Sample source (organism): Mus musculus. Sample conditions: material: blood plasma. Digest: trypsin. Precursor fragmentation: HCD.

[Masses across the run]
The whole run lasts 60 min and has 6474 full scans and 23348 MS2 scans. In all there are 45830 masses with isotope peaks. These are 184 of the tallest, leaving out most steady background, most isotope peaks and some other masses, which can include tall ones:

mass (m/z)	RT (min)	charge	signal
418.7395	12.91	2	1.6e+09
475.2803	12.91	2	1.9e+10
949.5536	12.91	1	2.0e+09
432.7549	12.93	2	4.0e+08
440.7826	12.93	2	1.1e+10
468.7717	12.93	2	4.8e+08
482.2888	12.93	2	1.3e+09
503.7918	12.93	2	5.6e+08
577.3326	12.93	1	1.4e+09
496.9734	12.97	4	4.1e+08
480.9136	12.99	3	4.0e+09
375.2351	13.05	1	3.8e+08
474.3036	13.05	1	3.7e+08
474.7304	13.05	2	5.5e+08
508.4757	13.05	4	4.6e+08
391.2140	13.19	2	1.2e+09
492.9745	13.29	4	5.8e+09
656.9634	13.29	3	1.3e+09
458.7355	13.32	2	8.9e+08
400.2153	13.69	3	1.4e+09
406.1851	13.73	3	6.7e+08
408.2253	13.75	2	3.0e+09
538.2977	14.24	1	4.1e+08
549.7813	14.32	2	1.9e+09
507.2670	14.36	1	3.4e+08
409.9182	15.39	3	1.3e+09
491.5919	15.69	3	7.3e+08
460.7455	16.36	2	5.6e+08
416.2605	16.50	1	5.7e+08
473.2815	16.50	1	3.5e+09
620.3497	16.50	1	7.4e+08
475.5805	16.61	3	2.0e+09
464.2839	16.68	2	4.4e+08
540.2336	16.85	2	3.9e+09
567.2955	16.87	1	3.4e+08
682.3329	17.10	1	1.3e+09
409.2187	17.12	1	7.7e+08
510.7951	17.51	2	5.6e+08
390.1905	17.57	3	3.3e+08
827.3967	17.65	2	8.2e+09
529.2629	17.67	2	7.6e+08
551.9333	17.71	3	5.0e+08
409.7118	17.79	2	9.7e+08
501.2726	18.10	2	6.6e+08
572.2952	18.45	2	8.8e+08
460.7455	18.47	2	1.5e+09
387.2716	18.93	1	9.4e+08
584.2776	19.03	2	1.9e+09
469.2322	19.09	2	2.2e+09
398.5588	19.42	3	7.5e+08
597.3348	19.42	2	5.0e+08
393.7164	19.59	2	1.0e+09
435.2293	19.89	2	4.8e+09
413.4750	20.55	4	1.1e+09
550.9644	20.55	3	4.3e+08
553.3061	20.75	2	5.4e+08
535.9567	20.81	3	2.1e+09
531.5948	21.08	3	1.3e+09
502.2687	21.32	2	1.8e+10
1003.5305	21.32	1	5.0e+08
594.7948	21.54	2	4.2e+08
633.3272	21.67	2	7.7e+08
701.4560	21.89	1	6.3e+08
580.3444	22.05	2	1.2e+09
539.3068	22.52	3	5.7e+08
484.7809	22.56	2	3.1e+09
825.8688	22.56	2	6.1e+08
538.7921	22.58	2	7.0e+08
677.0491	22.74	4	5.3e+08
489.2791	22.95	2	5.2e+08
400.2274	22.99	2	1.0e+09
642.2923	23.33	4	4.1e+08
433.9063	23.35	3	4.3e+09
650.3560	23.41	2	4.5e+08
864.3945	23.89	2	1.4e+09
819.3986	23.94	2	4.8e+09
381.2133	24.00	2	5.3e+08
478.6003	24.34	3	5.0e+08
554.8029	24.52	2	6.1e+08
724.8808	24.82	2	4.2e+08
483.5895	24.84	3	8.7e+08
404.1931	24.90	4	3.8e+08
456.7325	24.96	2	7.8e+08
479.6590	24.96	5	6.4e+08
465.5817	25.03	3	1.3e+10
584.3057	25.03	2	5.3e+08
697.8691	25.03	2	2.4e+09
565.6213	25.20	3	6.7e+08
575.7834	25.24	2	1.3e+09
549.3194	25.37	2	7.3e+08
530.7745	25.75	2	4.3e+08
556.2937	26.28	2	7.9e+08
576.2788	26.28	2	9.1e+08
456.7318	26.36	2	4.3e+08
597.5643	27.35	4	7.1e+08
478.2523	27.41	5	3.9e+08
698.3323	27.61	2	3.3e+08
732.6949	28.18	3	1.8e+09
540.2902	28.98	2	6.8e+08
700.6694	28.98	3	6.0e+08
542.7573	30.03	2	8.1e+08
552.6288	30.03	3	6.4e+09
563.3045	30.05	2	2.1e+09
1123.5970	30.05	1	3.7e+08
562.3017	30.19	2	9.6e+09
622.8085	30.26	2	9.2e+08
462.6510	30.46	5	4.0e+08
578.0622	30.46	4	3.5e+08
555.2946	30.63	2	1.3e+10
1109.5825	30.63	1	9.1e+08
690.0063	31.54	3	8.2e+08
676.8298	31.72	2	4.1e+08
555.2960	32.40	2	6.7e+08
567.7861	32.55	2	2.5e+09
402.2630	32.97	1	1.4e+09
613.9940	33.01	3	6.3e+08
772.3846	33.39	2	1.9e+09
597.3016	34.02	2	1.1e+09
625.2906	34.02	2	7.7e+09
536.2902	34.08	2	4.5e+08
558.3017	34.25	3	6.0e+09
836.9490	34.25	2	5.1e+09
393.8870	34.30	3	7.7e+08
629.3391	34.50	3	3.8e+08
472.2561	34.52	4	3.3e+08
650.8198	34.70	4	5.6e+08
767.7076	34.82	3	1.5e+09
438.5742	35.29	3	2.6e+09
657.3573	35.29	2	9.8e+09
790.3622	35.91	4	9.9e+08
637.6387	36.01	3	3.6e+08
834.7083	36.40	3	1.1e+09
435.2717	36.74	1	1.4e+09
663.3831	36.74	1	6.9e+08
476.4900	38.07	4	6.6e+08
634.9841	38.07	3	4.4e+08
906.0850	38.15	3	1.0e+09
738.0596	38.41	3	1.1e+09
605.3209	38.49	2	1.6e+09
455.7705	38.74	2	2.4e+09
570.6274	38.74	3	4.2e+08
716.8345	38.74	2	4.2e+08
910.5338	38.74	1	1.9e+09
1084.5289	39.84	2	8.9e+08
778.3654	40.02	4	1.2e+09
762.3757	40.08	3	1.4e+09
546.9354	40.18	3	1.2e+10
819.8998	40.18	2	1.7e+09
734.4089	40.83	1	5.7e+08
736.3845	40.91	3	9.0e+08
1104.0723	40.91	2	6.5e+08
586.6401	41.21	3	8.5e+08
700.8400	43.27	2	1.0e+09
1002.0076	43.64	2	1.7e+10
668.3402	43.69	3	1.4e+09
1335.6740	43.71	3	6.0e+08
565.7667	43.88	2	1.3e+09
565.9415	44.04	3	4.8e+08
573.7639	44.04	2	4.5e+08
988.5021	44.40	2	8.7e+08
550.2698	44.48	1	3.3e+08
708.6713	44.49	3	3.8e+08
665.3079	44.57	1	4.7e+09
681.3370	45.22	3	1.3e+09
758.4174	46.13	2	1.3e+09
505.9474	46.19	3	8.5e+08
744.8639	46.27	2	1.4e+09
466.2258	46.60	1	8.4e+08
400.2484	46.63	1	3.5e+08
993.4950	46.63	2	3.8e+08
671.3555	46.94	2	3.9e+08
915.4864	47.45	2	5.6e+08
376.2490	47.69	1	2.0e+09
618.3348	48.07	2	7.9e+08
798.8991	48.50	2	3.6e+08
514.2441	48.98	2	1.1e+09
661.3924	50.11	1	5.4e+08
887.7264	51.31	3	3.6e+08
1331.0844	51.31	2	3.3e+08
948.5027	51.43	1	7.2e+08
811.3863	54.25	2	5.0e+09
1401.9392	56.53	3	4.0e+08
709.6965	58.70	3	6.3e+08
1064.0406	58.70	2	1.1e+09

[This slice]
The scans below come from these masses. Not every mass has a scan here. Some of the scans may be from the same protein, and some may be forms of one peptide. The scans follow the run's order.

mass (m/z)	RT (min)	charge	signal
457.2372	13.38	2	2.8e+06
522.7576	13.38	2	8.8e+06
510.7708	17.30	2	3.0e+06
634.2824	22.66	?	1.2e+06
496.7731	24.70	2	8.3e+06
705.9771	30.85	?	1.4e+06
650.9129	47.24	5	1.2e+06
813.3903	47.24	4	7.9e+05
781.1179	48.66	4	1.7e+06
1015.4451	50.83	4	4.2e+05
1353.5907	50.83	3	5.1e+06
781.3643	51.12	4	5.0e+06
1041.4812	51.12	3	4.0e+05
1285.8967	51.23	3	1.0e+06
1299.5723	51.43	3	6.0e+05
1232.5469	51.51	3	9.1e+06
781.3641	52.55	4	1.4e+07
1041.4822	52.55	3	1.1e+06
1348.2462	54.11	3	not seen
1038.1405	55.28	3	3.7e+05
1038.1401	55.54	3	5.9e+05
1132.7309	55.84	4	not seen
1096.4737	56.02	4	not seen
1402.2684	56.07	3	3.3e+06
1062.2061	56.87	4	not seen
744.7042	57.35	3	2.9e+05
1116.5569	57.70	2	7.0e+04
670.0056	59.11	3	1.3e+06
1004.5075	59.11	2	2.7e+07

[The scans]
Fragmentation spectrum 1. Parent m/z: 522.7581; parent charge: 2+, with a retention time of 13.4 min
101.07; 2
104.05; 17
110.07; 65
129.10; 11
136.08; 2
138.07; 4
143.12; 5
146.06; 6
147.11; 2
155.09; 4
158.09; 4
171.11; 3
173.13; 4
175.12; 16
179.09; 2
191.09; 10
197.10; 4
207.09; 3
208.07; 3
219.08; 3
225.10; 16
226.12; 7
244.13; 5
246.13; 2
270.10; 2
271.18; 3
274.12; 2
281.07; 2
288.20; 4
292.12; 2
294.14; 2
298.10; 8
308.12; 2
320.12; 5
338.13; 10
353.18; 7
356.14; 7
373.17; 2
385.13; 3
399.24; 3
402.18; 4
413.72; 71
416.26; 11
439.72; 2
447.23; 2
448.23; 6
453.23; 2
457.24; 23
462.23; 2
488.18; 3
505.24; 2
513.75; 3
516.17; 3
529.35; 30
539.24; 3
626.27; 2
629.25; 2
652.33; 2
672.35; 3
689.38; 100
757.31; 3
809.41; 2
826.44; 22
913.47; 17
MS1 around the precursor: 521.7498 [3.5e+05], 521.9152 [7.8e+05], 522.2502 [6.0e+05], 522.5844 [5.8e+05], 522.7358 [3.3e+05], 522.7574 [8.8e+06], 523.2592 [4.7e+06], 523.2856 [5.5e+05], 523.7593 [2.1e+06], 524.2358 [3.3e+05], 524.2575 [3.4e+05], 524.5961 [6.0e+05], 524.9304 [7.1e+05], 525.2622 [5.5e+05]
Call: MSHC(+57.02)IQIR
How sure: 99%
Source protein: Pregnancy zone protein (Pzp, Q61838)
Fragment annotation:
175.12  y1
288.20  y2
416.26  y3
529.35  y4
689.38  y5
826.44  y6
413.72  y6++
913.47  y7
457.24  y7++
219.08  b2
356.14  b3
516.17  b4
629.25  b5
757.31  b6
158.09  y1-NH3
271.18  y2-NH3
399.24  y3-NH3
672.35  y5-NH3
809.41  y6-NH3
448.23  y7-H2O++
338.13  b3-H2O
191.09  a2
488.18  a4
513.75  prec-H2O++
197.10  internal SH-CO
207.09  internal SH-H2O
225.10  internal SH
246.13  internal C(+57.02)I-CO
270.10  internal HC(+57.02)-CO
274.12  internal C(+57.02)I
298.10  internal HC(+57.02)
385.13  internal SHC(+57.02)
402.18  internal C(+57.02)IQ
539.24  internal HC(+57.02)IQ
101.07  immonium Q
104.05  immonium M
110.07  immonium H

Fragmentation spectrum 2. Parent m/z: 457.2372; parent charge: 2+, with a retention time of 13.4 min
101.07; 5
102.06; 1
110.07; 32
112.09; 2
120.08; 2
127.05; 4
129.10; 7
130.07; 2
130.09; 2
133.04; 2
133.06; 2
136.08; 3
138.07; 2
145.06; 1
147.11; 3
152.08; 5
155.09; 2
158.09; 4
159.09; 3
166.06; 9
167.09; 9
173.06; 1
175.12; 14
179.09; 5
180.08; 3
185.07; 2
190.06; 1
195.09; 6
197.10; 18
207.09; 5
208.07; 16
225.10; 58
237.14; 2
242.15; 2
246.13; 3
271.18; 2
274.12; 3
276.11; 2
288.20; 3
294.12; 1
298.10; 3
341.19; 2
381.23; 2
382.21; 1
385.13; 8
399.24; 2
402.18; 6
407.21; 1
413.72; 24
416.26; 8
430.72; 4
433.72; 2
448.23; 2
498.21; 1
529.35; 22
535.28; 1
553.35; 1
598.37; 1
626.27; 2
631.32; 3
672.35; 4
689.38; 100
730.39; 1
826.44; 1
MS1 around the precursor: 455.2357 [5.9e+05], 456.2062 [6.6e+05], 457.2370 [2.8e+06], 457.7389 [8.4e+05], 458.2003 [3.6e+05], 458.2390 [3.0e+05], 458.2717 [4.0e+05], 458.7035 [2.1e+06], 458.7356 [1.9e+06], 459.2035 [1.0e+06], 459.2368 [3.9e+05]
Relative to scan 1, the neutral mass is about 131.04 Da lighter. The two peak together, so the shorter may have broken off the longer in the ion source. Shared peaks include scan 1's y1, y2, y3, y4, y5, y6 and y6++. Shifted by that mass: that scan's b3 to 225.10 (b2 here), b4 to 385.13 (b3 here), b5 to 498.21 (b4 here), b6 to 626.27 (b5 here).
Call: SHC(+57.02)IQIR
How sure: 99%
Source protein: Pregnancy zone protein (Pzp, Q61838)
Fragment annotation:
175.12  y1
288.20  y2
416.26  y3
529.35  y4
689.38  y5
826.44  y6
413.72  y6++
225.10  b2
385.13  b3
498.21  b4
626.27  b5
158.09  y1-NH3
271.18  y2-NH3
399.24  y3-NH3
672.35  y5-NH3
207.09  b2-H2O
197.10  a2
448.23  prec-H2O++
242.15  internal IQ
246.13  internal C(+57.02)I-CO
274.12  internal C(+57.02)I
298.10  internal HC(+57.02)
402.18  internal C(+57.02)IQ
101.07  immonium Q
110.07  immonium H
112.09  immonium R-NH3
133.04  immonium C(cam)

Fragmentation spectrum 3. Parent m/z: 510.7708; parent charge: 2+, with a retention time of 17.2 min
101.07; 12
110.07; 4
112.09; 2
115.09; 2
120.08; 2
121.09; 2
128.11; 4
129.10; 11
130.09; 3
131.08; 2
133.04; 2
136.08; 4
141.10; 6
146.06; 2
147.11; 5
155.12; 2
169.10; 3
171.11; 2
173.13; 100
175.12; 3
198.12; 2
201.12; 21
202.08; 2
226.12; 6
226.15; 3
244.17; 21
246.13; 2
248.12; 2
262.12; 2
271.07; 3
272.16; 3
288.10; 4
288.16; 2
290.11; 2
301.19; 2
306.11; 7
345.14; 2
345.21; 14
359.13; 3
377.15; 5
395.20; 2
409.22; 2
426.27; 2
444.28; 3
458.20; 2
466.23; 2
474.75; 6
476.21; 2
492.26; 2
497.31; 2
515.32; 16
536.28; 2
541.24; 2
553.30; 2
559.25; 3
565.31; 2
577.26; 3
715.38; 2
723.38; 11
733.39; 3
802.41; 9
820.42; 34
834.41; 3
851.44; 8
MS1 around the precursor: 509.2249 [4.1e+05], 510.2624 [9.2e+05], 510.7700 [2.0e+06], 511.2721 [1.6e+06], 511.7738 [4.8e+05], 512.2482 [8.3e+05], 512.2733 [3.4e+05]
Call: TVSW(+31.99)AVTPK
How sure: 90%
Source protein: Pregnancy zone protein (Pzp, Q61838)
Fragment annotation:
147.11  y1
244.17  y2
345.21  y3
444.28  y4
515.32  y5
733.39  y6
820.42  y7
201.12  b2
288.16  b3
577.26  b5
129.10  y1-H2O
130.09  y1-NH3
226.15  y2-H2O
426.27  y4-H2O
497.31  y5-H2O
715.38  y6-H2O
802.41  y7-H2O
559.25  b5-H2O
173.13  a2
171.11  internal AV
262.12  internal W(+31.99)A-CO
272.16  internal AVT
288.10  internal SW(+31.99)-H2O
290.11  internal W(+31.99)A
306.11  internal SW(+31.99)
359.13  internal SW(+31.99)A-H2O
377.15  internal SW(+31.99)A
476.21  internal VSW(+31.99)A

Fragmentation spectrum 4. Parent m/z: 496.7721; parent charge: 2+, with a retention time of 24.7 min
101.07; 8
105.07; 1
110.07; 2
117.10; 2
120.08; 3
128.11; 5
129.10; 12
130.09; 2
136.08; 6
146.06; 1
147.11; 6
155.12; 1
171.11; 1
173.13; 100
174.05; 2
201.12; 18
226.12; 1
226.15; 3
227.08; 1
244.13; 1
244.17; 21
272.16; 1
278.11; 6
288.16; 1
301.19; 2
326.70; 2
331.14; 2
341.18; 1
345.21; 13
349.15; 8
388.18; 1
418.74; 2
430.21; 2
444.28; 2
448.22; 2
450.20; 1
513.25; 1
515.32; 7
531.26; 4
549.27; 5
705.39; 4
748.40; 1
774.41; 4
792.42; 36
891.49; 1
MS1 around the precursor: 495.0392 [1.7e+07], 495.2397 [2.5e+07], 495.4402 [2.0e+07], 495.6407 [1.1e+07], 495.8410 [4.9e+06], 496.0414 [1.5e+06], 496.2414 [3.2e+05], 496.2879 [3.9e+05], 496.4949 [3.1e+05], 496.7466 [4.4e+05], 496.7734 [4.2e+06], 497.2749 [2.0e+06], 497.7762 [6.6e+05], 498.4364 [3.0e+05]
Relative to scan 3, the neutral mass is about 28.00 Da lighter. Shared peaks include scan 3's b2, b3, y1, y2, y3, y4 and y5. Shifted by that mass: scan 3's b5 to 549.27, y6 to 705.39, y7 to 792.42.
Call: TVSW(+3.99)AVTPK
How sure: 90%
Source protein: Pregnancy zone protein (Pzp, Q61838)
Fragment annotation:
147.11  y1
244.17  y2
345.21  y3
444.28  y4
515.32  y5
705.39  y6
792.42  y7
891.49  y8
201.12  b2
288.16  b3
549.27  b5
129.10  y1-H2O
130.09  y1-NH3
226.15  y2-H2O
774.41  y7-H2O
531.26  b5-H2O
173.13  a2
171.11  internal AV
272.16  internal AVT
278.11  internal SW(+3.99)
331.14  internal SW(+3.99)A-H2O
349.15  internal SW(+3.99)A
448.22  internal VSW(+3.99)A

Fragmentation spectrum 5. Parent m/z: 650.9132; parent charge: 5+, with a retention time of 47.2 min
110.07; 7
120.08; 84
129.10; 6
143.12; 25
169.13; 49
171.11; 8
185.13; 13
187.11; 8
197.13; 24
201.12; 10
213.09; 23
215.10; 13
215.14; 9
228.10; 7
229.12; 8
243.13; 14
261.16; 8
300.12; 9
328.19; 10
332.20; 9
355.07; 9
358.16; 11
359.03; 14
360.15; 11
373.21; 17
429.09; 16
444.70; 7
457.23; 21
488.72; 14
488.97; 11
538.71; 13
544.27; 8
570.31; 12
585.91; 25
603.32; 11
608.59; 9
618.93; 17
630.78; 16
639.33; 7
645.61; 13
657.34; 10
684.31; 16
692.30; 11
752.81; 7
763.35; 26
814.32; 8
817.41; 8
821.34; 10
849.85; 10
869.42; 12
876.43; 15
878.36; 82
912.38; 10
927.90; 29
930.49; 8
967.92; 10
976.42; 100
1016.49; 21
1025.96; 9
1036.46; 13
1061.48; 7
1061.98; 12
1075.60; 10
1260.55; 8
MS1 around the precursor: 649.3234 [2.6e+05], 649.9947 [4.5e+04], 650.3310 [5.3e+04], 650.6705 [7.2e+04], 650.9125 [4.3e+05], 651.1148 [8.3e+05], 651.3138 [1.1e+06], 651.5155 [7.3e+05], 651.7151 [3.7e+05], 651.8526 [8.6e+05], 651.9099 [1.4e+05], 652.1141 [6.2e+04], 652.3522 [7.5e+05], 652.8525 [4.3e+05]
Call: VDLEISPDFLAVPVGGHEN(+0.98)SHC(+57.02)IC(+57.02)GNERK
How sure: 98%
Source protein: Pregnancy zone protein (Pzp, Q61838)
Fragment annotation:
603.32  y5
763.35  y6
876.43  y7
1036.46  y8
1260.55  y10
630.78  y10++
752.81  y12++
821.34  y13++
849.85  y14++
878.36  y15++
585.91  y15+++
927.90  y16++
618.93  y16+++
976.42  y17++
1025.96  y18++
684.31  y18+++
1061.48  y19++
215.10  b2
328.19  b3
457.23  b4
570.31  b5
657.34  b6
869.42  b8
1016.49  b9
129.10  y1-H2O
967.92  y17-NH3++
639.33  b6-H2O
187.11  a2
143.12  internal AV-CO
169.13  internal VP-CO
171.11  internal AV
185.13  internal LA
197.13  internal VP
201.12  internal IS
213.09  internal PD
215.14  internal LE-CO
229.12  internal DL
243.13  internal LE
261.16  internal FL
300.12  internal SPD
332.20  internal FLA
358.16  internal DLE
360.15  internal PDF
544.27  internal PDFLA
110.07  immonium H
120.08  immonium F
1061.98  y19++ isotope

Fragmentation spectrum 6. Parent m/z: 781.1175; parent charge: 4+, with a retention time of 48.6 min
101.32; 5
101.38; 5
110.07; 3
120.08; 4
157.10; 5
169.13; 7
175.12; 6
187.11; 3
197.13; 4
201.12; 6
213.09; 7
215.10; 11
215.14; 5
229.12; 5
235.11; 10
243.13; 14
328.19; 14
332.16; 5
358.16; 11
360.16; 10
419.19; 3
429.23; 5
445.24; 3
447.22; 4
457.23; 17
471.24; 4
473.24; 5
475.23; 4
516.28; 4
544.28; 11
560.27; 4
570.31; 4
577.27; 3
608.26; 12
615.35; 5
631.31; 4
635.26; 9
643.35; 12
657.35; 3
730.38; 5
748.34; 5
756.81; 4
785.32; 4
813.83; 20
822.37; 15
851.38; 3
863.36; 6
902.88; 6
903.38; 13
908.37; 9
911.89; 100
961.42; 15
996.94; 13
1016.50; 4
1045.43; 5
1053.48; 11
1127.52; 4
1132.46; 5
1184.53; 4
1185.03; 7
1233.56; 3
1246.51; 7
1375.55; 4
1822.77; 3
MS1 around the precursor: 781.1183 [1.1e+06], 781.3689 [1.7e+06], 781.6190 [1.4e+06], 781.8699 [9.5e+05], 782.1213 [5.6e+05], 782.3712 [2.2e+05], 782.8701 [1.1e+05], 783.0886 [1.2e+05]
Compared with scan 5, this peptide measures about 129.09 Da lighter. The peaks in common include scan 5's b2, b3, b4, b5, b6 and b9. Moved by the same mass, divided by the ion's charge: that scan's y13++ to 756.81 (y12++ here), y14++ to 785.32 (y13++ here), y15++ to 813.83 (y14++ here), y16++ to 863.36 (y15++ here), y17++ to 911.89 (y16++ here).
Call: VDLEISPDFLAVPVGGHENSHC(+57.02)IC(+57.02)GNER
How sure: 99%
Source protein: Pregnancy zone protein (Pzp, Q61838)
Fragment annotation:
175.12  y1
475.23  y4
635.26  y5
748.34  y6
908.37  y7
1045.43  y8
1132.46  y9
1246.51  y10
1375.55  y11
756.81  y12++
785.32  y13++
813.83  y14++
863.36  y15++
1822.77  y16
911.89  y16++
608.26  y16+++
961.42  y17++
996.94  y18++
1053.48  y19++
1184.53  y21++
822.37  y22+++
851.38  y23+++
215.10  b2
328.19  b3
457.23  b4
570.31  b5
657.35  b6
1016.50  b9
902.88  y16-H2O++
903.38  y16-NH3++
187.11  a2
429.23  a4
157.10  internal VG
169.13  internal VP-CO
197.13  internal VP
201.12  internal IS
213.09  internal PD
215.14  internal LE-CO
229.12  internal DL
243.13  internal LE
358.16  internal DLE
360.16  internal PDF
447.22  internal DFLA
471.24  internal DLEI
473.24  internal PDFL
544.28  internal PDFLA
577.27  internal PVGGHE
643.35  internal PDFLAV
110.07  immonium H
120.08  immonium F
1185.03  y21++ isotope

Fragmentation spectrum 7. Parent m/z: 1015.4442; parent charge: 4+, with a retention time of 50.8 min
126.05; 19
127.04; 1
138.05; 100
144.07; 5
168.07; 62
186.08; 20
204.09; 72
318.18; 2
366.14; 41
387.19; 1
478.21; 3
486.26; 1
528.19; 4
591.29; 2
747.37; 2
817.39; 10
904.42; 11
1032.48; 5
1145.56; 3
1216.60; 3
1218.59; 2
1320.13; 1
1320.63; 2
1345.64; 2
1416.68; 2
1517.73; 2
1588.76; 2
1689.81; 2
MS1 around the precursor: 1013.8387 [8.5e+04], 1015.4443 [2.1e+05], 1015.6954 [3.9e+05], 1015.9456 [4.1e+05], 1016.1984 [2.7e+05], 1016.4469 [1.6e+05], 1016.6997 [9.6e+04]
Call: SLGEVN(+1622.58)FTATAEALQSPELC(+57.02)GNK
How sure: 90%
Source protein: Pregnancy zone protein (Pzp, Q61838)
Fragment annotation:
318.18  y3
478.21  y4
591.29  y5
817.39  y7
904.42  y8
1032.48  y9
1145.56  y10
1216.60  y11
1345.64  y12
1416.68  y13
1517.73  y14
1588.76  y15
1689.81  y16
387.19  b4
486.26  b5
747.37  b7
138.05  ox HexNAc fragment
144.07  ox HexNAc fragment
168.07  ox HexNAc-2H2O
186.08  ox HexNAc-H2O
204.09  ox HexNAc
366.14  ox HexHexNAc
528.19  ox Hex2HexNAc
1218.59  Y0++
1320.13  Y1++
1320.63  Y1++ isotope

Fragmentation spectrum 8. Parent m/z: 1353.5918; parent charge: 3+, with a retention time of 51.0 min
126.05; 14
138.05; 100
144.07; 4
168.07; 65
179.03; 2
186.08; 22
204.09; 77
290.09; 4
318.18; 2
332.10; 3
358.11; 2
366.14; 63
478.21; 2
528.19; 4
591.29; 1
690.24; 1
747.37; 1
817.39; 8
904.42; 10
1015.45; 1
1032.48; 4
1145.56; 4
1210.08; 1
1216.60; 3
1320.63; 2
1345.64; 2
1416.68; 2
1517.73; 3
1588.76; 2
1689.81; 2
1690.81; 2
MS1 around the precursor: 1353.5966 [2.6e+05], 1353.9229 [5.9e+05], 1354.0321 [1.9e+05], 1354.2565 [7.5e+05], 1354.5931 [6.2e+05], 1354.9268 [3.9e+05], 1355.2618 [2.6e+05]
Call: unidentified

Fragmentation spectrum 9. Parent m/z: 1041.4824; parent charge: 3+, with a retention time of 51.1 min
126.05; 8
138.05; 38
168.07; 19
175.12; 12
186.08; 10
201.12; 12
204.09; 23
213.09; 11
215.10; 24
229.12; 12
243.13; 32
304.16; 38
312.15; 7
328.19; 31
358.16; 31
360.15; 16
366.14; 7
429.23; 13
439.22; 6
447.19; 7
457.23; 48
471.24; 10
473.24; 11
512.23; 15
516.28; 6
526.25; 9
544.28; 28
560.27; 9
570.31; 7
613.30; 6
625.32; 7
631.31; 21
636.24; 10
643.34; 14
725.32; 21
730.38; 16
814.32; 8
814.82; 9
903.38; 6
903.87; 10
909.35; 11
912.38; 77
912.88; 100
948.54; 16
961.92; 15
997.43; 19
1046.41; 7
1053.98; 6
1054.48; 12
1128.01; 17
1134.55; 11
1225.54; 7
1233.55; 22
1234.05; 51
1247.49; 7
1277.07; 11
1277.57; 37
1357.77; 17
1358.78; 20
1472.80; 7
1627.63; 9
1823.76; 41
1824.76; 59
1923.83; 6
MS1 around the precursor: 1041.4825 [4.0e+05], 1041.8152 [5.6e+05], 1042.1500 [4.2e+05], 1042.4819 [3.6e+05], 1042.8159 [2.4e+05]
Relative to scan 6, this peptide measures about 0.98 Da heavier. Recurring here: that scan's b2, b3, b4, b5 and y1. Shifted by that mass, divided by the ion's charge: scan 6's y5 to 636.24, y7 to 909.35, y8 to 1046.41, y10 to 1247.49, y14++ to 814.32.
Call: VDLEISPDFLAVPVGGHENSHC(+57.02)IC(+57.02)GN(+0.98)ER
How sure: 99%
Source protein: Pregnancy zone protein (Pzp, Q61838)
Fragment annotation:
175.12  y1
304.16  y2
636.24  y5
909.35  y7
1046.41  y8
1247.49  y10
1627.63  y14
814.32  y14++
1823.76  y16
912.38  y16++
961.92  y17++
997.43  y18++
1053.98  y19++
1233.55  y22++
1277.07  y23++
215.10  b2
328.19  b3
457.23  b4
570.31  b5
903.38  y16-H2O++
903.87  y16-NH3++
439.22  b4-H2O
429.23  a4
358.16  internal DLE
360.15  internal PDF
447.19  internal SPDF
471.24  internal DLEI
473.24  internal PDFL
544.28  internal PDFLA
643.34  internal PDFLAV
814.82  y14++ isotope
912.88  y16++ isotope
1054.48  y19++ isotope
1234.05  y22++ isotope
1824.76  y16 isotope

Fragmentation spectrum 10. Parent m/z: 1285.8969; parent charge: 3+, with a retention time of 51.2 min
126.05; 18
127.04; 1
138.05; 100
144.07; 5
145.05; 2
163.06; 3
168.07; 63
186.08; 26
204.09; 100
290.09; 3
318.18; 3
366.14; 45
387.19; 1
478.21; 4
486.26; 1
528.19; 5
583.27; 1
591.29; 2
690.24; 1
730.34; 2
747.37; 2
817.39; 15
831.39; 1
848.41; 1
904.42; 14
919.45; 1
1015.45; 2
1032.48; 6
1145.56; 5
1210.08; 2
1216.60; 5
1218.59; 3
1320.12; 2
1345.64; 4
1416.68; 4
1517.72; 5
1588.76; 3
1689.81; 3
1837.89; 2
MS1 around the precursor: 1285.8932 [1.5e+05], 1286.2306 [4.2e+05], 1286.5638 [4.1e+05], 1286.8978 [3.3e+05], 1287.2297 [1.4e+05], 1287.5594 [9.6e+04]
Call: SLGEVN(+1419.50)FTATAEALQSPELC(+57.02)GNK
How sure: 90%
Source protein: Pregnancy zone protein (Pzp, Q61838)
Fragment annotation:
318.18  y3
478.21  y4
591.29  y5
817.39  y7
904.42  y8
1032.48  y9
1145.56  y10
1216.60  y11
1345.64  y12
1416.68  y13
1517.72  y14
1588.76  y15
1689.81  y16
387.19  b4
486.26  b5
747.37  b7
848.41  b8
919.45  b9
1015.45  y9-NH3
583.27  b6-NH3
730.34  b7-NH3
831.39  b8-NH3
138.05  ox HexNAc fragment
144.07  ox HexNAc fragment
168.07  ox HexNAc-2H2O
186.08  ox HexNAc-H2O
204.09  ox HexNAc
366.14  ox HexHexNAc
528.19  ox Hex2HexNAc
1218.59  Y0++
1320.12  Y1++

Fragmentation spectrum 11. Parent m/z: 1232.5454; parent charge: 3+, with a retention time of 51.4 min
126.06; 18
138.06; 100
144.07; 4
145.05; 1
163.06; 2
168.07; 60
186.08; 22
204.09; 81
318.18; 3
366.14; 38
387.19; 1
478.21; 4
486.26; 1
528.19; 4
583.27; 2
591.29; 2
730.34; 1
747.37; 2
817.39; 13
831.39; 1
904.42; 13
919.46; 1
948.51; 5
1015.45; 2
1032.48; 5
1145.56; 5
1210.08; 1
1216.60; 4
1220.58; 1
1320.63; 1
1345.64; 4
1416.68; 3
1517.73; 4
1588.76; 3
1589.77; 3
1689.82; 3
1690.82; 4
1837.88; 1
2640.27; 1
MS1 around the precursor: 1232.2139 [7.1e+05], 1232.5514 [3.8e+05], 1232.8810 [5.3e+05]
Call: no peptide assigned

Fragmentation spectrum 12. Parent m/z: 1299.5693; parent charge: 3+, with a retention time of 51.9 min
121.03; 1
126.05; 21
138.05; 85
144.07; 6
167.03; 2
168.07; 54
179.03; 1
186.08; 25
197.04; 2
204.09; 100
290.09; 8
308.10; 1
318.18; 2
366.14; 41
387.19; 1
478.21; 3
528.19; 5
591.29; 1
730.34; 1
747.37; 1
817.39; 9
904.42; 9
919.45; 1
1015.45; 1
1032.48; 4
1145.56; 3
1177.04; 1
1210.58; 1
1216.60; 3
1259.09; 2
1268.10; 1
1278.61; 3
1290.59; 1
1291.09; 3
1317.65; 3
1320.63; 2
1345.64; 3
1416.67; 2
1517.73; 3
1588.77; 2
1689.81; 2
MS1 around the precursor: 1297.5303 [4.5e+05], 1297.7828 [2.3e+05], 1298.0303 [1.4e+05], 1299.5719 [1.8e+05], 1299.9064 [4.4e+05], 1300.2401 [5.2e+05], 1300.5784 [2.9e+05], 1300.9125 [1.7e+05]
Call: unknown

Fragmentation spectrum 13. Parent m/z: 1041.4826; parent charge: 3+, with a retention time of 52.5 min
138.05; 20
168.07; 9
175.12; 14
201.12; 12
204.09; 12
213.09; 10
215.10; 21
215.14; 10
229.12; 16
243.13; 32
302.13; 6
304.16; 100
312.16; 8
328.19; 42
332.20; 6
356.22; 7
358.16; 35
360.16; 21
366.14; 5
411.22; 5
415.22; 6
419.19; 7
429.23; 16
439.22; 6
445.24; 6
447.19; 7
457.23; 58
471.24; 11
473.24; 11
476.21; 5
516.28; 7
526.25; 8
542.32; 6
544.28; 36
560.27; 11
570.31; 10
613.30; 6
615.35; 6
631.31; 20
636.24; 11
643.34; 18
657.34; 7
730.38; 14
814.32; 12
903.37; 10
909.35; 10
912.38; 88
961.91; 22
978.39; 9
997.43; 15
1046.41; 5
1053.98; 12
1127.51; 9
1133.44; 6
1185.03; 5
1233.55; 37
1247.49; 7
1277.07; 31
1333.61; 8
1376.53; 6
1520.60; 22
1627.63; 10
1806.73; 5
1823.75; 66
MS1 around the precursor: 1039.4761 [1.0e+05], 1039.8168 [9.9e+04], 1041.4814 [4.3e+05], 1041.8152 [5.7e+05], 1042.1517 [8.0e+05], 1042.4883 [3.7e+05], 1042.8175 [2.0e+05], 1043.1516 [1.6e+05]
Same precursor as scan 9. The peaks in common include scan 9's y14++, y16, y16++, y17++, y18++, y19++, y22++ and y23++.
Call: VDLEISPDFLAVPVGGHENSHC(+57.02)IC(+57.02)GN(+0.98)ER
How sure: 99%
Source protein: Pregnancy zone protein (Pzp, Q61838)
Fragment annotation:
175.12  y1
304.16  y2
419.19  y3
476.21  y4
636.24  y5
909.35  y7
1046.41  y8
1133.44  y9
1247.49  y10
1376.53  y11
1627.63  y14
814.32  y14++
1823.75  y16
912.38  y16++
961.91  y17++
997.43  y18++
1053.98  y19++
1127.51  y20++
1185.03  y21++
1233.55  y22++
1277.07  y23++
1333.61  y24++
215.10  b2
328.19  b3
457.23  b4
570.31  b5
657.34  b6
1806.73  y16-NH3
903.37  y16-H2O++
439.22  b4-H2O
429.23  a4
542.32  a5
201.12  internal IS
213.09  internal PD
215.14  internal LE-CO
229.12  internal DL
243.13  internal LE
332.20  internal FLA
356.22  internal LEI
358.16  internal DLE
360.16  internal PDF
447.19  internal SPDF
471.24  internal DLEI
473.24  internal PDFL
544.28  internal PDFLA
643.34  internal PDFLAV

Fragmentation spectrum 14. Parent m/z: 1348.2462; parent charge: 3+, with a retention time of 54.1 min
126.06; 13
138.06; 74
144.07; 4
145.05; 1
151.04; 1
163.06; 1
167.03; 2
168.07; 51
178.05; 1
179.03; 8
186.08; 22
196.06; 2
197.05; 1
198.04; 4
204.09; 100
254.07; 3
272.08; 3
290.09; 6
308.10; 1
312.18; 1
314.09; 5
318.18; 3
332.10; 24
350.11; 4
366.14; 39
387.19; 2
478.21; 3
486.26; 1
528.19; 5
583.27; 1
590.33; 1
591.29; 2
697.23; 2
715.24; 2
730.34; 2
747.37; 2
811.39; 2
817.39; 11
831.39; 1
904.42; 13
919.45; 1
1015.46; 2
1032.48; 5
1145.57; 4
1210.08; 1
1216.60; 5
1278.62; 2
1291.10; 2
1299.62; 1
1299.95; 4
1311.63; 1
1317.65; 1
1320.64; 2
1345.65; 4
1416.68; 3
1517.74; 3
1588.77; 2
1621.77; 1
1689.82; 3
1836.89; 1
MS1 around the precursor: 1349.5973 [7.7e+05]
Call: unidentified

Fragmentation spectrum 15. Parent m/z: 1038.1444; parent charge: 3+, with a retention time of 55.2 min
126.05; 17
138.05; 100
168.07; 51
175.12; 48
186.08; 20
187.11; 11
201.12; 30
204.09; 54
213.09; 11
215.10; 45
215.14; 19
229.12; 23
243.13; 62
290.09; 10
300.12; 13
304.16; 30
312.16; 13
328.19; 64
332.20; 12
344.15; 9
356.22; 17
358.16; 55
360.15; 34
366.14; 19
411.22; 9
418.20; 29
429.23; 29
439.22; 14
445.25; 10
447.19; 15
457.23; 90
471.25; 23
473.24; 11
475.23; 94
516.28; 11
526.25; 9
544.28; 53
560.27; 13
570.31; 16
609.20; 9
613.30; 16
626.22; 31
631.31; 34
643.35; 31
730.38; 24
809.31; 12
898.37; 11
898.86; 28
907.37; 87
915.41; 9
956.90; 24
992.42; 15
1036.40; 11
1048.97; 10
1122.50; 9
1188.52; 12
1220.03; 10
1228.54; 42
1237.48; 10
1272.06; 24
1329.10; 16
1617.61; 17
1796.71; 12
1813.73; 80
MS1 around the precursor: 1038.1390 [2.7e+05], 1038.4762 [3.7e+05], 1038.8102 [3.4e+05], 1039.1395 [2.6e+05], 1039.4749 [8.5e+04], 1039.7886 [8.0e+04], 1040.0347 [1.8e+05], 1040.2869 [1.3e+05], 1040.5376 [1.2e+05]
Against scan 6, the neutral mass is about 9.03 Da lighter. Recurring here: that scan's b2, b3, b4, b5, y1 and y4. Shifted by that mass, divided by the ion's charge: that scan's y5 to 626.22, y8 to 1036.40, y10 to 1237.48, y14++ to 809.31, y16 to 1813.73.
Call: VDLEISPDFLAVPVGGHENSHC(+57.02)IC(+47.98)GNER
How sure: 90%
Source protein: Pregnancy zone protein (Pzp, Q61838)
Fragment annotation:
175.12  y1
304.16  y2
418.20  y3
475.23  y4
626.22  y5
1036.40  y8
1237.48  y10
1617.61  y14
809.31  y14++
1813.73  y16
907.37  y16++
956.90  y17++
992.42  y18++
1048.97  y19++
1122.50  y20++
1228.54  y22++
1272.06  y23++
215.10  b2
328.19  b3
457.23  b4
570.31  b5
609.20  y5-NH3
1796.71  y16-NH3
898.37  y16-H2O++
898.86  y16-NH3++
1220.03  y22-NH3++
439.22  b4-H2O
187.11  a2
429.23  a4
201.12  internal IS
213.09  internal PD
215.14  internal LE-CO
229.12  internal DL
243.13  internal LE
300.12  internal SPD
332.20  internal FLA
356.22  internal LEI
358.16  internal DLE
360.15  internal PDF
447.19  internal SPDF
471.25  internal DLEI
473.24  internal PDFL
544.28  internal PDFLA
643.35  internal PDFLAV

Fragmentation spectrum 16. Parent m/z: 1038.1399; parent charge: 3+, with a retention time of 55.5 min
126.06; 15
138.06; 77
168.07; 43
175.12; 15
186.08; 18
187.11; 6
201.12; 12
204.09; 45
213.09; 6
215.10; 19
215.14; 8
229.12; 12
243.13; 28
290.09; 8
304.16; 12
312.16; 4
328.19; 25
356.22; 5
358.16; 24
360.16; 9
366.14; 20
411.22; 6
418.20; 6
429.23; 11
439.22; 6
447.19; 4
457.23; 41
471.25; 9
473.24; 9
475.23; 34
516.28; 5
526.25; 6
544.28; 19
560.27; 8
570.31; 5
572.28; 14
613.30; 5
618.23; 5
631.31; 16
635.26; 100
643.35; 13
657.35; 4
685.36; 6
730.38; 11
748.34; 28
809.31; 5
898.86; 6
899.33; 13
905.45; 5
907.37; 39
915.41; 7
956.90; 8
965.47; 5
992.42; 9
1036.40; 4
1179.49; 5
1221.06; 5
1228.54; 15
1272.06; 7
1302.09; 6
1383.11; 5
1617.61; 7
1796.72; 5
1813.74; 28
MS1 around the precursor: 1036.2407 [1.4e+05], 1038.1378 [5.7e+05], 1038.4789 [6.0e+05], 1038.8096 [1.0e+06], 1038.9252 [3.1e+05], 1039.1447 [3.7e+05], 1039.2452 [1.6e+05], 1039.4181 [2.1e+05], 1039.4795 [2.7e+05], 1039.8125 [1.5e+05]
Same precursor as scan 15 and at about the same time. A modification may sit on another residue here, which would move the fragments between the two sites. The peaks in common include that scan's y14, y14++, y16, y16++, y17++, y18++, y22++ and y23++.
Call: VDLEISPDFLAVPVGGHENSHC(+47.98)IC(+57.02)GNER
How sure: 90%
Source protein: Pregnancy zone protein (Pzp, Q61838)
Fragment annotation:
175.12  y1
304.16  y2
418.20  y3
475.23  y4
635.26  y5
748.34  y6
899.33  y7
1036.40  y8
1617.61  y14
809.31  y14++
1813.74  y16
907.37  y16++
956.90  y17++
992.42  y18++
1228.54  y22++
1272.06  y23++
215.10  b2
328.19  b3
457.23  b4
570.31  b5
657.35  b6
618.23  y5-NH3
1796.72  y16-NH3
898.86  y16-NH3++
439.22  b4-H2O
187.11  a2
429.23  a4
201.12  internal IS
213.09  internal PD
215.14  internal LE-CO
229.12  internal DL
243.13  internal LE
356.22  internal LEI
358.16  internal DLE
360.16  internal PDF
447.19  internal SPDF
471.25  internal DLEI
473.24  internal PDFL
544.28  internal PDFLA
643.35  internal PDFLAV

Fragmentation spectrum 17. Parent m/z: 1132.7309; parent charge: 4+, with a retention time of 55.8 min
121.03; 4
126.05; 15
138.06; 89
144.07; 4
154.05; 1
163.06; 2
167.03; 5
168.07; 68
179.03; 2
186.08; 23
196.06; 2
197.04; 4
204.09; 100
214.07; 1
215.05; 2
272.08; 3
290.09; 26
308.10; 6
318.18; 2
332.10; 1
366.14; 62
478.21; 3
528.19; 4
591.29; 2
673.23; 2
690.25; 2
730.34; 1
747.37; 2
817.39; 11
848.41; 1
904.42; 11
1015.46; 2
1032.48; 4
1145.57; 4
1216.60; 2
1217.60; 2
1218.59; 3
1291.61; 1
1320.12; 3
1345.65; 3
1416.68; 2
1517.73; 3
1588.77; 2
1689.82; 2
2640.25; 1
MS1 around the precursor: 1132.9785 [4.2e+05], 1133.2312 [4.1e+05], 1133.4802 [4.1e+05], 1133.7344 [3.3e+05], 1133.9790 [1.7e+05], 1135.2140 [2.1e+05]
Call: SLGEVN(+2091.72)FTATAEALQSPELC(+57.02)GNK
How sure: 90%
Source protein: Pregnancy zone protein (Pzp, Q61838)
Fragment annotation:
318.18  y3
478.21  y4
591.29  y5
817.39  y7
904.42  y8
1032.48  y9
1145.57  y10
1216.60  y11
1345.65  y12
1416.68  y13
1517.73  y14
1588.77  y15
1689.82  y16
747.37  b7
848.41  b8
1291.61  b13
1015.46  y9-NH3
730.34  b7-NH3
138.06  ox HexNAc fragment
144.07  ox HexNAc fragment
168.07  ox HexNAc-2H2O
186.08  ox HexNAc-H2O
204.09  ox HexNAc
290.09  ox NeuGc-H2O
308.10  ox NeuGc
366.14  ox HexHexNAc
528.19  ox Hex2HexNAc
1218.59  Y0++
1320.12  Y1++
1217.60  y11 isotope

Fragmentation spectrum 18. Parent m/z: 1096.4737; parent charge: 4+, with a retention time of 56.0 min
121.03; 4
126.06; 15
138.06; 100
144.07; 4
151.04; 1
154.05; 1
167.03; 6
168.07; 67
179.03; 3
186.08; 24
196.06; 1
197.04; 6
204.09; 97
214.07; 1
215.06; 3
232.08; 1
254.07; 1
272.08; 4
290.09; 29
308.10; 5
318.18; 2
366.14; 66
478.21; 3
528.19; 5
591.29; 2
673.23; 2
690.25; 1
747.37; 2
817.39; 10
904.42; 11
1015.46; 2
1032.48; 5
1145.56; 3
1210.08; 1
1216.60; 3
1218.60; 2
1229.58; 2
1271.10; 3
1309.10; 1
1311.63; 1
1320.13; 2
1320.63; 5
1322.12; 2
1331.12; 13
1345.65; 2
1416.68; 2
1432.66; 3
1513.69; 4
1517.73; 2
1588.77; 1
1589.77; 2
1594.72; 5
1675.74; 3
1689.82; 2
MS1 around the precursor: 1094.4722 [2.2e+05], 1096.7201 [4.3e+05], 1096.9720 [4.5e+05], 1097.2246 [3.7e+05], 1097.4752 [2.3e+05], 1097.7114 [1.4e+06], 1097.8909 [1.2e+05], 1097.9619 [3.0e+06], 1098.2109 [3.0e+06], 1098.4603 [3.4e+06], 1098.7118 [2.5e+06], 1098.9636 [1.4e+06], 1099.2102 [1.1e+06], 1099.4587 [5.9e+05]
Call: SLGEVNFTATAEALQSPELC(+57.02)GNK carrying about 1947 Da of N-glycan of unsettled composition
How sure: 90%
Source protein: Pregnancy zone protein (Pzp, Q61838)
Fragment annotation:
318.18  y3
478.21  y4
591.29  y5
817.39  y7
904.42  y8
1032.48  y9
1145.56  y10
1216.60  y11
1345.65  y12
1416.68  y13
1517.73  y14
1588.77  y15
1689.82  y16
747.37  b7
1015.46  y9-NH3
138.06  ox HexNAc fragment
144.07  ox HexNAc fragment
168.07  ox HexNAc-2H2O
186.08  ox HexNAc-H2O
204.09  ox HexNAc
366.14  ox HexHexNAc
528.19  ox Hex2HexNAc
1218.60  Y0++
1320.13  Y1++
1320.63  Y1++ isotope
1589.77  y15 isotope

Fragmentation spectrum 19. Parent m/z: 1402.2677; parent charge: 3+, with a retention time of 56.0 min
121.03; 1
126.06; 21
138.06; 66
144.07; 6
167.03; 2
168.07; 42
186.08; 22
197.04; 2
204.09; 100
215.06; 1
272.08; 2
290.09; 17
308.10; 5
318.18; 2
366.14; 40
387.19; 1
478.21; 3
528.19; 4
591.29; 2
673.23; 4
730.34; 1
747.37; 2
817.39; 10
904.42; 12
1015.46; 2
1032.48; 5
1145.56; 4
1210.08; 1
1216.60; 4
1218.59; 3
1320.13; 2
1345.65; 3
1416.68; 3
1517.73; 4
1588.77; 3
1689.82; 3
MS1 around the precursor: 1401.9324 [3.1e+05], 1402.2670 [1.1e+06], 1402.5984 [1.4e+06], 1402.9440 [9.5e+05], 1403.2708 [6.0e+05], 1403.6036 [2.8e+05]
Call: SLGEVN(+1767.62)FTATAEALQSPELC(+57.02)GNK via the M+1 peak
How sure: 90%
Source protein: Pregnancy zone protein (Pzp, Q61838)
Fragment annotation:
318.18  y3
478.21  y4
591.29  y5
817.39  y7
904.42  y8
1032.48  y9
1145.56  y10
1216.60  y11
1345.65  y12
1416.68  y13
1517.73  y14
1588.77  y15
1689.82  y16
387.19  b4
747.37  b7
1015.46  y9-NH3
730.34  b7-NH3
138.06  ox HexNAc fragment
144.07  ox HexNAc fragment
168.07  ox HexNAc-2H2O
186.08  ox HexNAc-H2O
204.09  ox HexNAc
290.09  ox NeuGc-H2O
308.10  ox NeuGc
366.14  ox HexHexNAc
528.19  ox Hex2HexNAc
1218.59  Y0++
1320.13  Y1++

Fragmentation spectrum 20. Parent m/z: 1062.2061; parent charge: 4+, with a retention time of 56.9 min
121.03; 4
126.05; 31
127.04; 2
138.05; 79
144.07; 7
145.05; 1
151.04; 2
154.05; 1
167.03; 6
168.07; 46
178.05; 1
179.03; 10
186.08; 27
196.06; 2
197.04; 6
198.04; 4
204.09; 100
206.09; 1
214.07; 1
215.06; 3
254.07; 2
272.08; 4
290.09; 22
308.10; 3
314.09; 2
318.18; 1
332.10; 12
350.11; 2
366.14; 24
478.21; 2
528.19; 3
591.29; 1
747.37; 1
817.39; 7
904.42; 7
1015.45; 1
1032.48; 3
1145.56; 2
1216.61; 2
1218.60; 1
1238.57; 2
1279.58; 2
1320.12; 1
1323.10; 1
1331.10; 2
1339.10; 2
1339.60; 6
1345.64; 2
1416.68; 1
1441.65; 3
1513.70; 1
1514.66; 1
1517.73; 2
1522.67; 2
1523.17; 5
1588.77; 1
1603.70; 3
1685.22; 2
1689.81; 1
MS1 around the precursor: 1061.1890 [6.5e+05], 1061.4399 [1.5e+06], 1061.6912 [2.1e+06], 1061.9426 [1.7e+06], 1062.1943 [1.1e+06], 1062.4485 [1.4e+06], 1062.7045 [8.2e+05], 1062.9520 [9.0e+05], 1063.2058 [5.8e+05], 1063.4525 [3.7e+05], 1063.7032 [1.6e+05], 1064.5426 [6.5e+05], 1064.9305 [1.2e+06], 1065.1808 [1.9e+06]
Call: no peptide assigned

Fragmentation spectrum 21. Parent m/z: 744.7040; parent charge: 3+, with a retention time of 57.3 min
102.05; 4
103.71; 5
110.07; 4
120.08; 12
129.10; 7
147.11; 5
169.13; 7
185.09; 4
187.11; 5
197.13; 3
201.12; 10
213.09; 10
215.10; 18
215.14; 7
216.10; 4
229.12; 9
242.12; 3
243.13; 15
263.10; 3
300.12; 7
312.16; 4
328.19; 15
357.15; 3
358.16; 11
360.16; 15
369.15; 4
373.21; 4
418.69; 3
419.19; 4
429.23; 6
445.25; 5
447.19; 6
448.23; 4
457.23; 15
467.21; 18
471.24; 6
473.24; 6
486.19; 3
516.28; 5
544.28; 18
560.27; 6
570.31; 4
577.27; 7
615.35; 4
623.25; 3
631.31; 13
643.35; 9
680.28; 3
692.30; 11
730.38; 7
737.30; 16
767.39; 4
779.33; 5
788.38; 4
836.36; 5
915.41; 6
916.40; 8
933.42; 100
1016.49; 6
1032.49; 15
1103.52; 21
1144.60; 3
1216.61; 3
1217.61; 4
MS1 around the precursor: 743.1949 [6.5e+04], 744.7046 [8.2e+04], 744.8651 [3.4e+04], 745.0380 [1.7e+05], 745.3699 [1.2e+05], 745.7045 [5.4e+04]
Compared with scan 6, this peptide measures about 889.35 Da lighter. Shared peaks include that scan's b2, b3, b4, b5 and b9. Moved by the same mass, divided by the ion's charge: scan 6's y10 to 357.15 (y3 here), y11 to 486.19 (y4 here), y14++ to 369.15 (y7++ here), y15++ to 418.69 (y8++ here), y16 to 933.42 (y9 here).
Call: VDLEISPDFLAVPVGGHENSH
How sure: 99%
Source protein: Pregnancy zone protein (Pzp, Q61838)
Fragment annotation:
357.15  y3
486.19  y4
623.25  y5
680.28  y6
737.30  y7
369.15  y7++
836.36  y8
418.69  y8++
933.42  y9
467.21  y9++
1032.49  y10
1103.52  y11
1216.61  y12
788.38  y15++
215.10  b2
328.19  b3
457.23  b4
570.31  b5
1016.49  b9
915.41  y9-H2O
916.40  y9-NH3
187.11  a2
429.23  a4
169.13  internal VP-CO
185.09  internal SP
197.13  internal VP
201.12  internal IS
213.09  internal PD
215.14  internal LE-CO
229.12  internal DL
243.13  internal LE
263.10  internal DF
300.12  internal SPD
358.16  internal DLE
360.16  internal PDF
447.19  internal SPDF
448.23  internal PVGGH
471.24  internal DLEI
473.24  internal PDFL
544.28  internal PDFLA
577.27  internal PVGGHE
643.35  internal PDFLAV
102.05  immonium E
110.07  immonium H
120.08  immonium F
1217.61  y12 isotope

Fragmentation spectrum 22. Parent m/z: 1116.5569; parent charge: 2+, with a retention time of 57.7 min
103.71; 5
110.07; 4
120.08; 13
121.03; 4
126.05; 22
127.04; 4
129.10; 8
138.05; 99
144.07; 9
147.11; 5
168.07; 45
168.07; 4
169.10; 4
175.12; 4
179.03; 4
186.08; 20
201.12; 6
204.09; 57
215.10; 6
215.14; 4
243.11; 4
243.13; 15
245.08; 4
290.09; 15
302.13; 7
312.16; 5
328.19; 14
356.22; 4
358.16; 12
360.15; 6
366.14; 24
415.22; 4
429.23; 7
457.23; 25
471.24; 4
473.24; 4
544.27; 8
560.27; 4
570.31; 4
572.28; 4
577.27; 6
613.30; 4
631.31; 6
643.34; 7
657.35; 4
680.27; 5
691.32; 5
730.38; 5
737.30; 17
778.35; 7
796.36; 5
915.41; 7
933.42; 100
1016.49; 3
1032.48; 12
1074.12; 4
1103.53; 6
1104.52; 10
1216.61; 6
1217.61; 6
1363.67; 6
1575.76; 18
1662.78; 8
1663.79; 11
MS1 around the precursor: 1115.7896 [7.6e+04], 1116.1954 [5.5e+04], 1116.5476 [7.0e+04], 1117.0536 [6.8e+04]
The same neutral mass as scan 21, at another charge and at about the same time. Shared peaks include scan 21's b5, b9, y6, y7, y9, y10, y11 and y12.
Call: VDLEISPDFLAVPVGGHENSH
How sure: 90%
Source protein: Pregnancy zone protein (Pzp, Q61838)
Fragment annotation:
243.11  y2
680.27  y6
737.30  y7
933.42  y9
1032.48  y10
1103.53  y11
1216.61  y12
1363.67  y13
1575.76  y15
1662.78  y16
215.10  b2
328.19  b3
457.23  b4
570.31  b5
657.35  b6
1016.49  b9
915.41  y9-H2O
429.23  a4
356.22  internal LEI
358.16  internal DLE
360.15  internal PDF
471.24  internal DLEI
473.24  internal PDFL
544.27  internal PDFLA
577.27  internal PVGGHE
643.34  internal PDFLAV
110.07  immonium H
120.08  immonium F
1217.61  y12 isotope
1663.79  y16 isotope

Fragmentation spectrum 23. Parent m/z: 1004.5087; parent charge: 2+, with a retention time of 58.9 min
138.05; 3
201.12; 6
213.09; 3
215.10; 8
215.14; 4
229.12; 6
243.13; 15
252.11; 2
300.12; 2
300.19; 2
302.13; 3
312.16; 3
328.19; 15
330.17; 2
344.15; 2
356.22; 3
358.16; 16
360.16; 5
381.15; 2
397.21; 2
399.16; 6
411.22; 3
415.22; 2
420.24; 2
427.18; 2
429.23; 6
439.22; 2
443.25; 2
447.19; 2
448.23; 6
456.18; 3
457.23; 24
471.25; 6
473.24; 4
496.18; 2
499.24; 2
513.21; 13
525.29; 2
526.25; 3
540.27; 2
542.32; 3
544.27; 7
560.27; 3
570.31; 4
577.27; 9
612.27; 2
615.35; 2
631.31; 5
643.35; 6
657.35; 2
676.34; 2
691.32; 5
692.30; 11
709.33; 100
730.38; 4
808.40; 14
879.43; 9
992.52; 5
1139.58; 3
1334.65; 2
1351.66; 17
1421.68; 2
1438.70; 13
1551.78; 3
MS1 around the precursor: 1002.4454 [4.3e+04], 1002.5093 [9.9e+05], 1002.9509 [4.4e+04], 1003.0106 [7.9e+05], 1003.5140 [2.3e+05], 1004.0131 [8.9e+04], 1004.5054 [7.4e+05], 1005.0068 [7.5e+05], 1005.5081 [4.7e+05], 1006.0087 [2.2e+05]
Relative to scan 21, the neutral mass is about 224.09 Da lighter. Recurring here: scan 21's b2, b3, b4 and b5. Shifted by that mass: that scan's y5 to 399.16 (y3 here), y6 to 456.18 (y4 here), y7 to 513.21 (y5 here), y8 to 612.27 (y6 here), y9 to 709.33 (y7 here).
Call: VDLEISPDFLAVPVGGHEN
How sure: 99%
Source protein: Pregnancy zone protein (Pzp, Q61838)
Fragment annotation:
399.16  y3
456.18  y4
513.21  y5
612.27  y6
709.33  y7
808.40  y8
879.43  y9
992.52  y10
1139.58  y11
1351.66  y13
676.34  y13++
1438.70  y14
1551.78  y15
215.10  b2
328.19  b3
457.23  b4
570.31  b5
657.35  b6
381.15  y3-H2O
496.18  y5-NH3
691.32  y7-H2O
692.30  y7-NH3
1334.65  y13-NH3
1421.68  y14-NH3
439.22  b4-H2O
300.19  a3
429.23  a4
542.32  a5
201.12  internal IS
213.09  internal PD
215.14  internal LE-CO
229.12  internal DL
243.13  internal LE
252.11  internal GGH
300.12  internal SPD
312.16  internal EIS-H2O
330.17  internal EIS
356.22  internal LEI
358.16  internal DLE
360.16  internal PDF
443.25  internal LEIS
447.19  internal SPDF
448.23  internal PVGGH
471.25  internal DLEI
473.24  internal PDFL
544.27  internal PDFLA
577.27  internal PVGGHE
643.35  internal PDFLAV

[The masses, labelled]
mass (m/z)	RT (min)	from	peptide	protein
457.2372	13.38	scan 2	SHC(+57.02)IQIR	Pzp
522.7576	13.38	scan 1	MSHC(+57.02)IQIR	Pzp
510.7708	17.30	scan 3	TVSW(+31.99)AVTPK	Pzp
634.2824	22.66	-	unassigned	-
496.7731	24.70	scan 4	TVSW(+3.99)AVTPK	Pzp
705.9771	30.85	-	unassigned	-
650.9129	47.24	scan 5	VDLEISPDFLAVPVGGHEN(+0.98)SHC(+57.02)IC(+57.02)GNERK	Pzp
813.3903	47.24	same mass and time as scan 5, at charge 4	VDLEISPDFLAVPVGGHEN(+0.98)SHC(+57.02)IC(+57.02)GNERK	Pzp
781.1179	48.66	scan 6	VDLEISPDFLAVPVGGHENSHC(+57.02)IC(+57.02)GNER	Pzp
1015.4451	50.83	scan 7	SLGEVN(+1622.58)FTATAEALQSPELC(+57.02)GNK	Pzp
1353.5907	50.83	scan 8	unassigned	-
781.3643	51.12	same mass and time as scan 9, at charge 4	VDLEISPDFLAVPVGGHENSHC(+57.02)IC(+57.02)GN(+0.98)ER	Pzp
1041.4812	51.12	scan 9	VDLEISPDFLAVPVGGHENSHC(+57.02)IC(+57.02)GN(+0.98)ER	Pzp
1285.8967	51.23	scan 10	SLGEVN(+1419.50)FTATAEALQSPELC(+57.02)GNK	Pzp
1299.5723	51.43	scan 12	unassigned	-
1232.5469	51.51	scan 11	unassigned	-
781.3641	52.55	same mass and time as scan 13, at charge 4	VDLEISPDFLAVPVGGHENSHC(+57.02)IC(+57.02)GN(+0.98)ER	Pzp
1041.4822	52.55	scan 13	VDLEISPDFLAVPVGGHENSHC(+57.02)IC(+57.02)GN(+0.98)ER	Pzp
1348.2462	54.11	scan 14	unassigned	-
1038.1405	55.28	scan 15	VDLEISPDFLAVPVGGHENSHC(+57.02)IC(+47.98)GNER	Pzp
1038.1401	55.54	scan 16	VDLEISPDFLAVPVGGHENSHC(+47.98)IC(+57.02)GNER	Pzp
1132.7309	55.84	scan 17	SLGEVN(+2091.72)FTATAEALQSPELC(+57.02)GNK	Pzp
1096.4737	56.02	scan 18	SLGEVNFTATAEALQSPELC(+57.02)GNK, glycosylated (about 1947 Da of glycan, composition uncertain)	Pzp
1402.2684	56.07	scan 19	SLGEVN(+1767.62)FTATAEALQSPELC(+57.02)GNK via the M+1 peak	Pzp
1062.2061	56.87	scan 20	unassigned	-
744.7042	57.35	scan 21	VDLEISPDFLAVPVGGHENSH	Pzp
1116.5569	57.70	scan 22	VDLEISPDFLAVPVGGHENSH	Pzp
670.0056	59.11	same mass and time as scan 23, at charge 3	VDLEISPDFLAVPVGGHEN	Pzp
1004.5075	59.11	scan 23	VDLEISPDFLAVPVGGHEN	Pzp

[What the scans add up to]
- Scans 1, 2, 3, 4, 5, 6, 7, 9, 10, 13, 15, 16, 17, 18, 19, 21, 22 and 23: 8 peptides of Pregnancy zone protein (Pzp, Q61838). These scans cover residues 830-898 of its 1495 residues.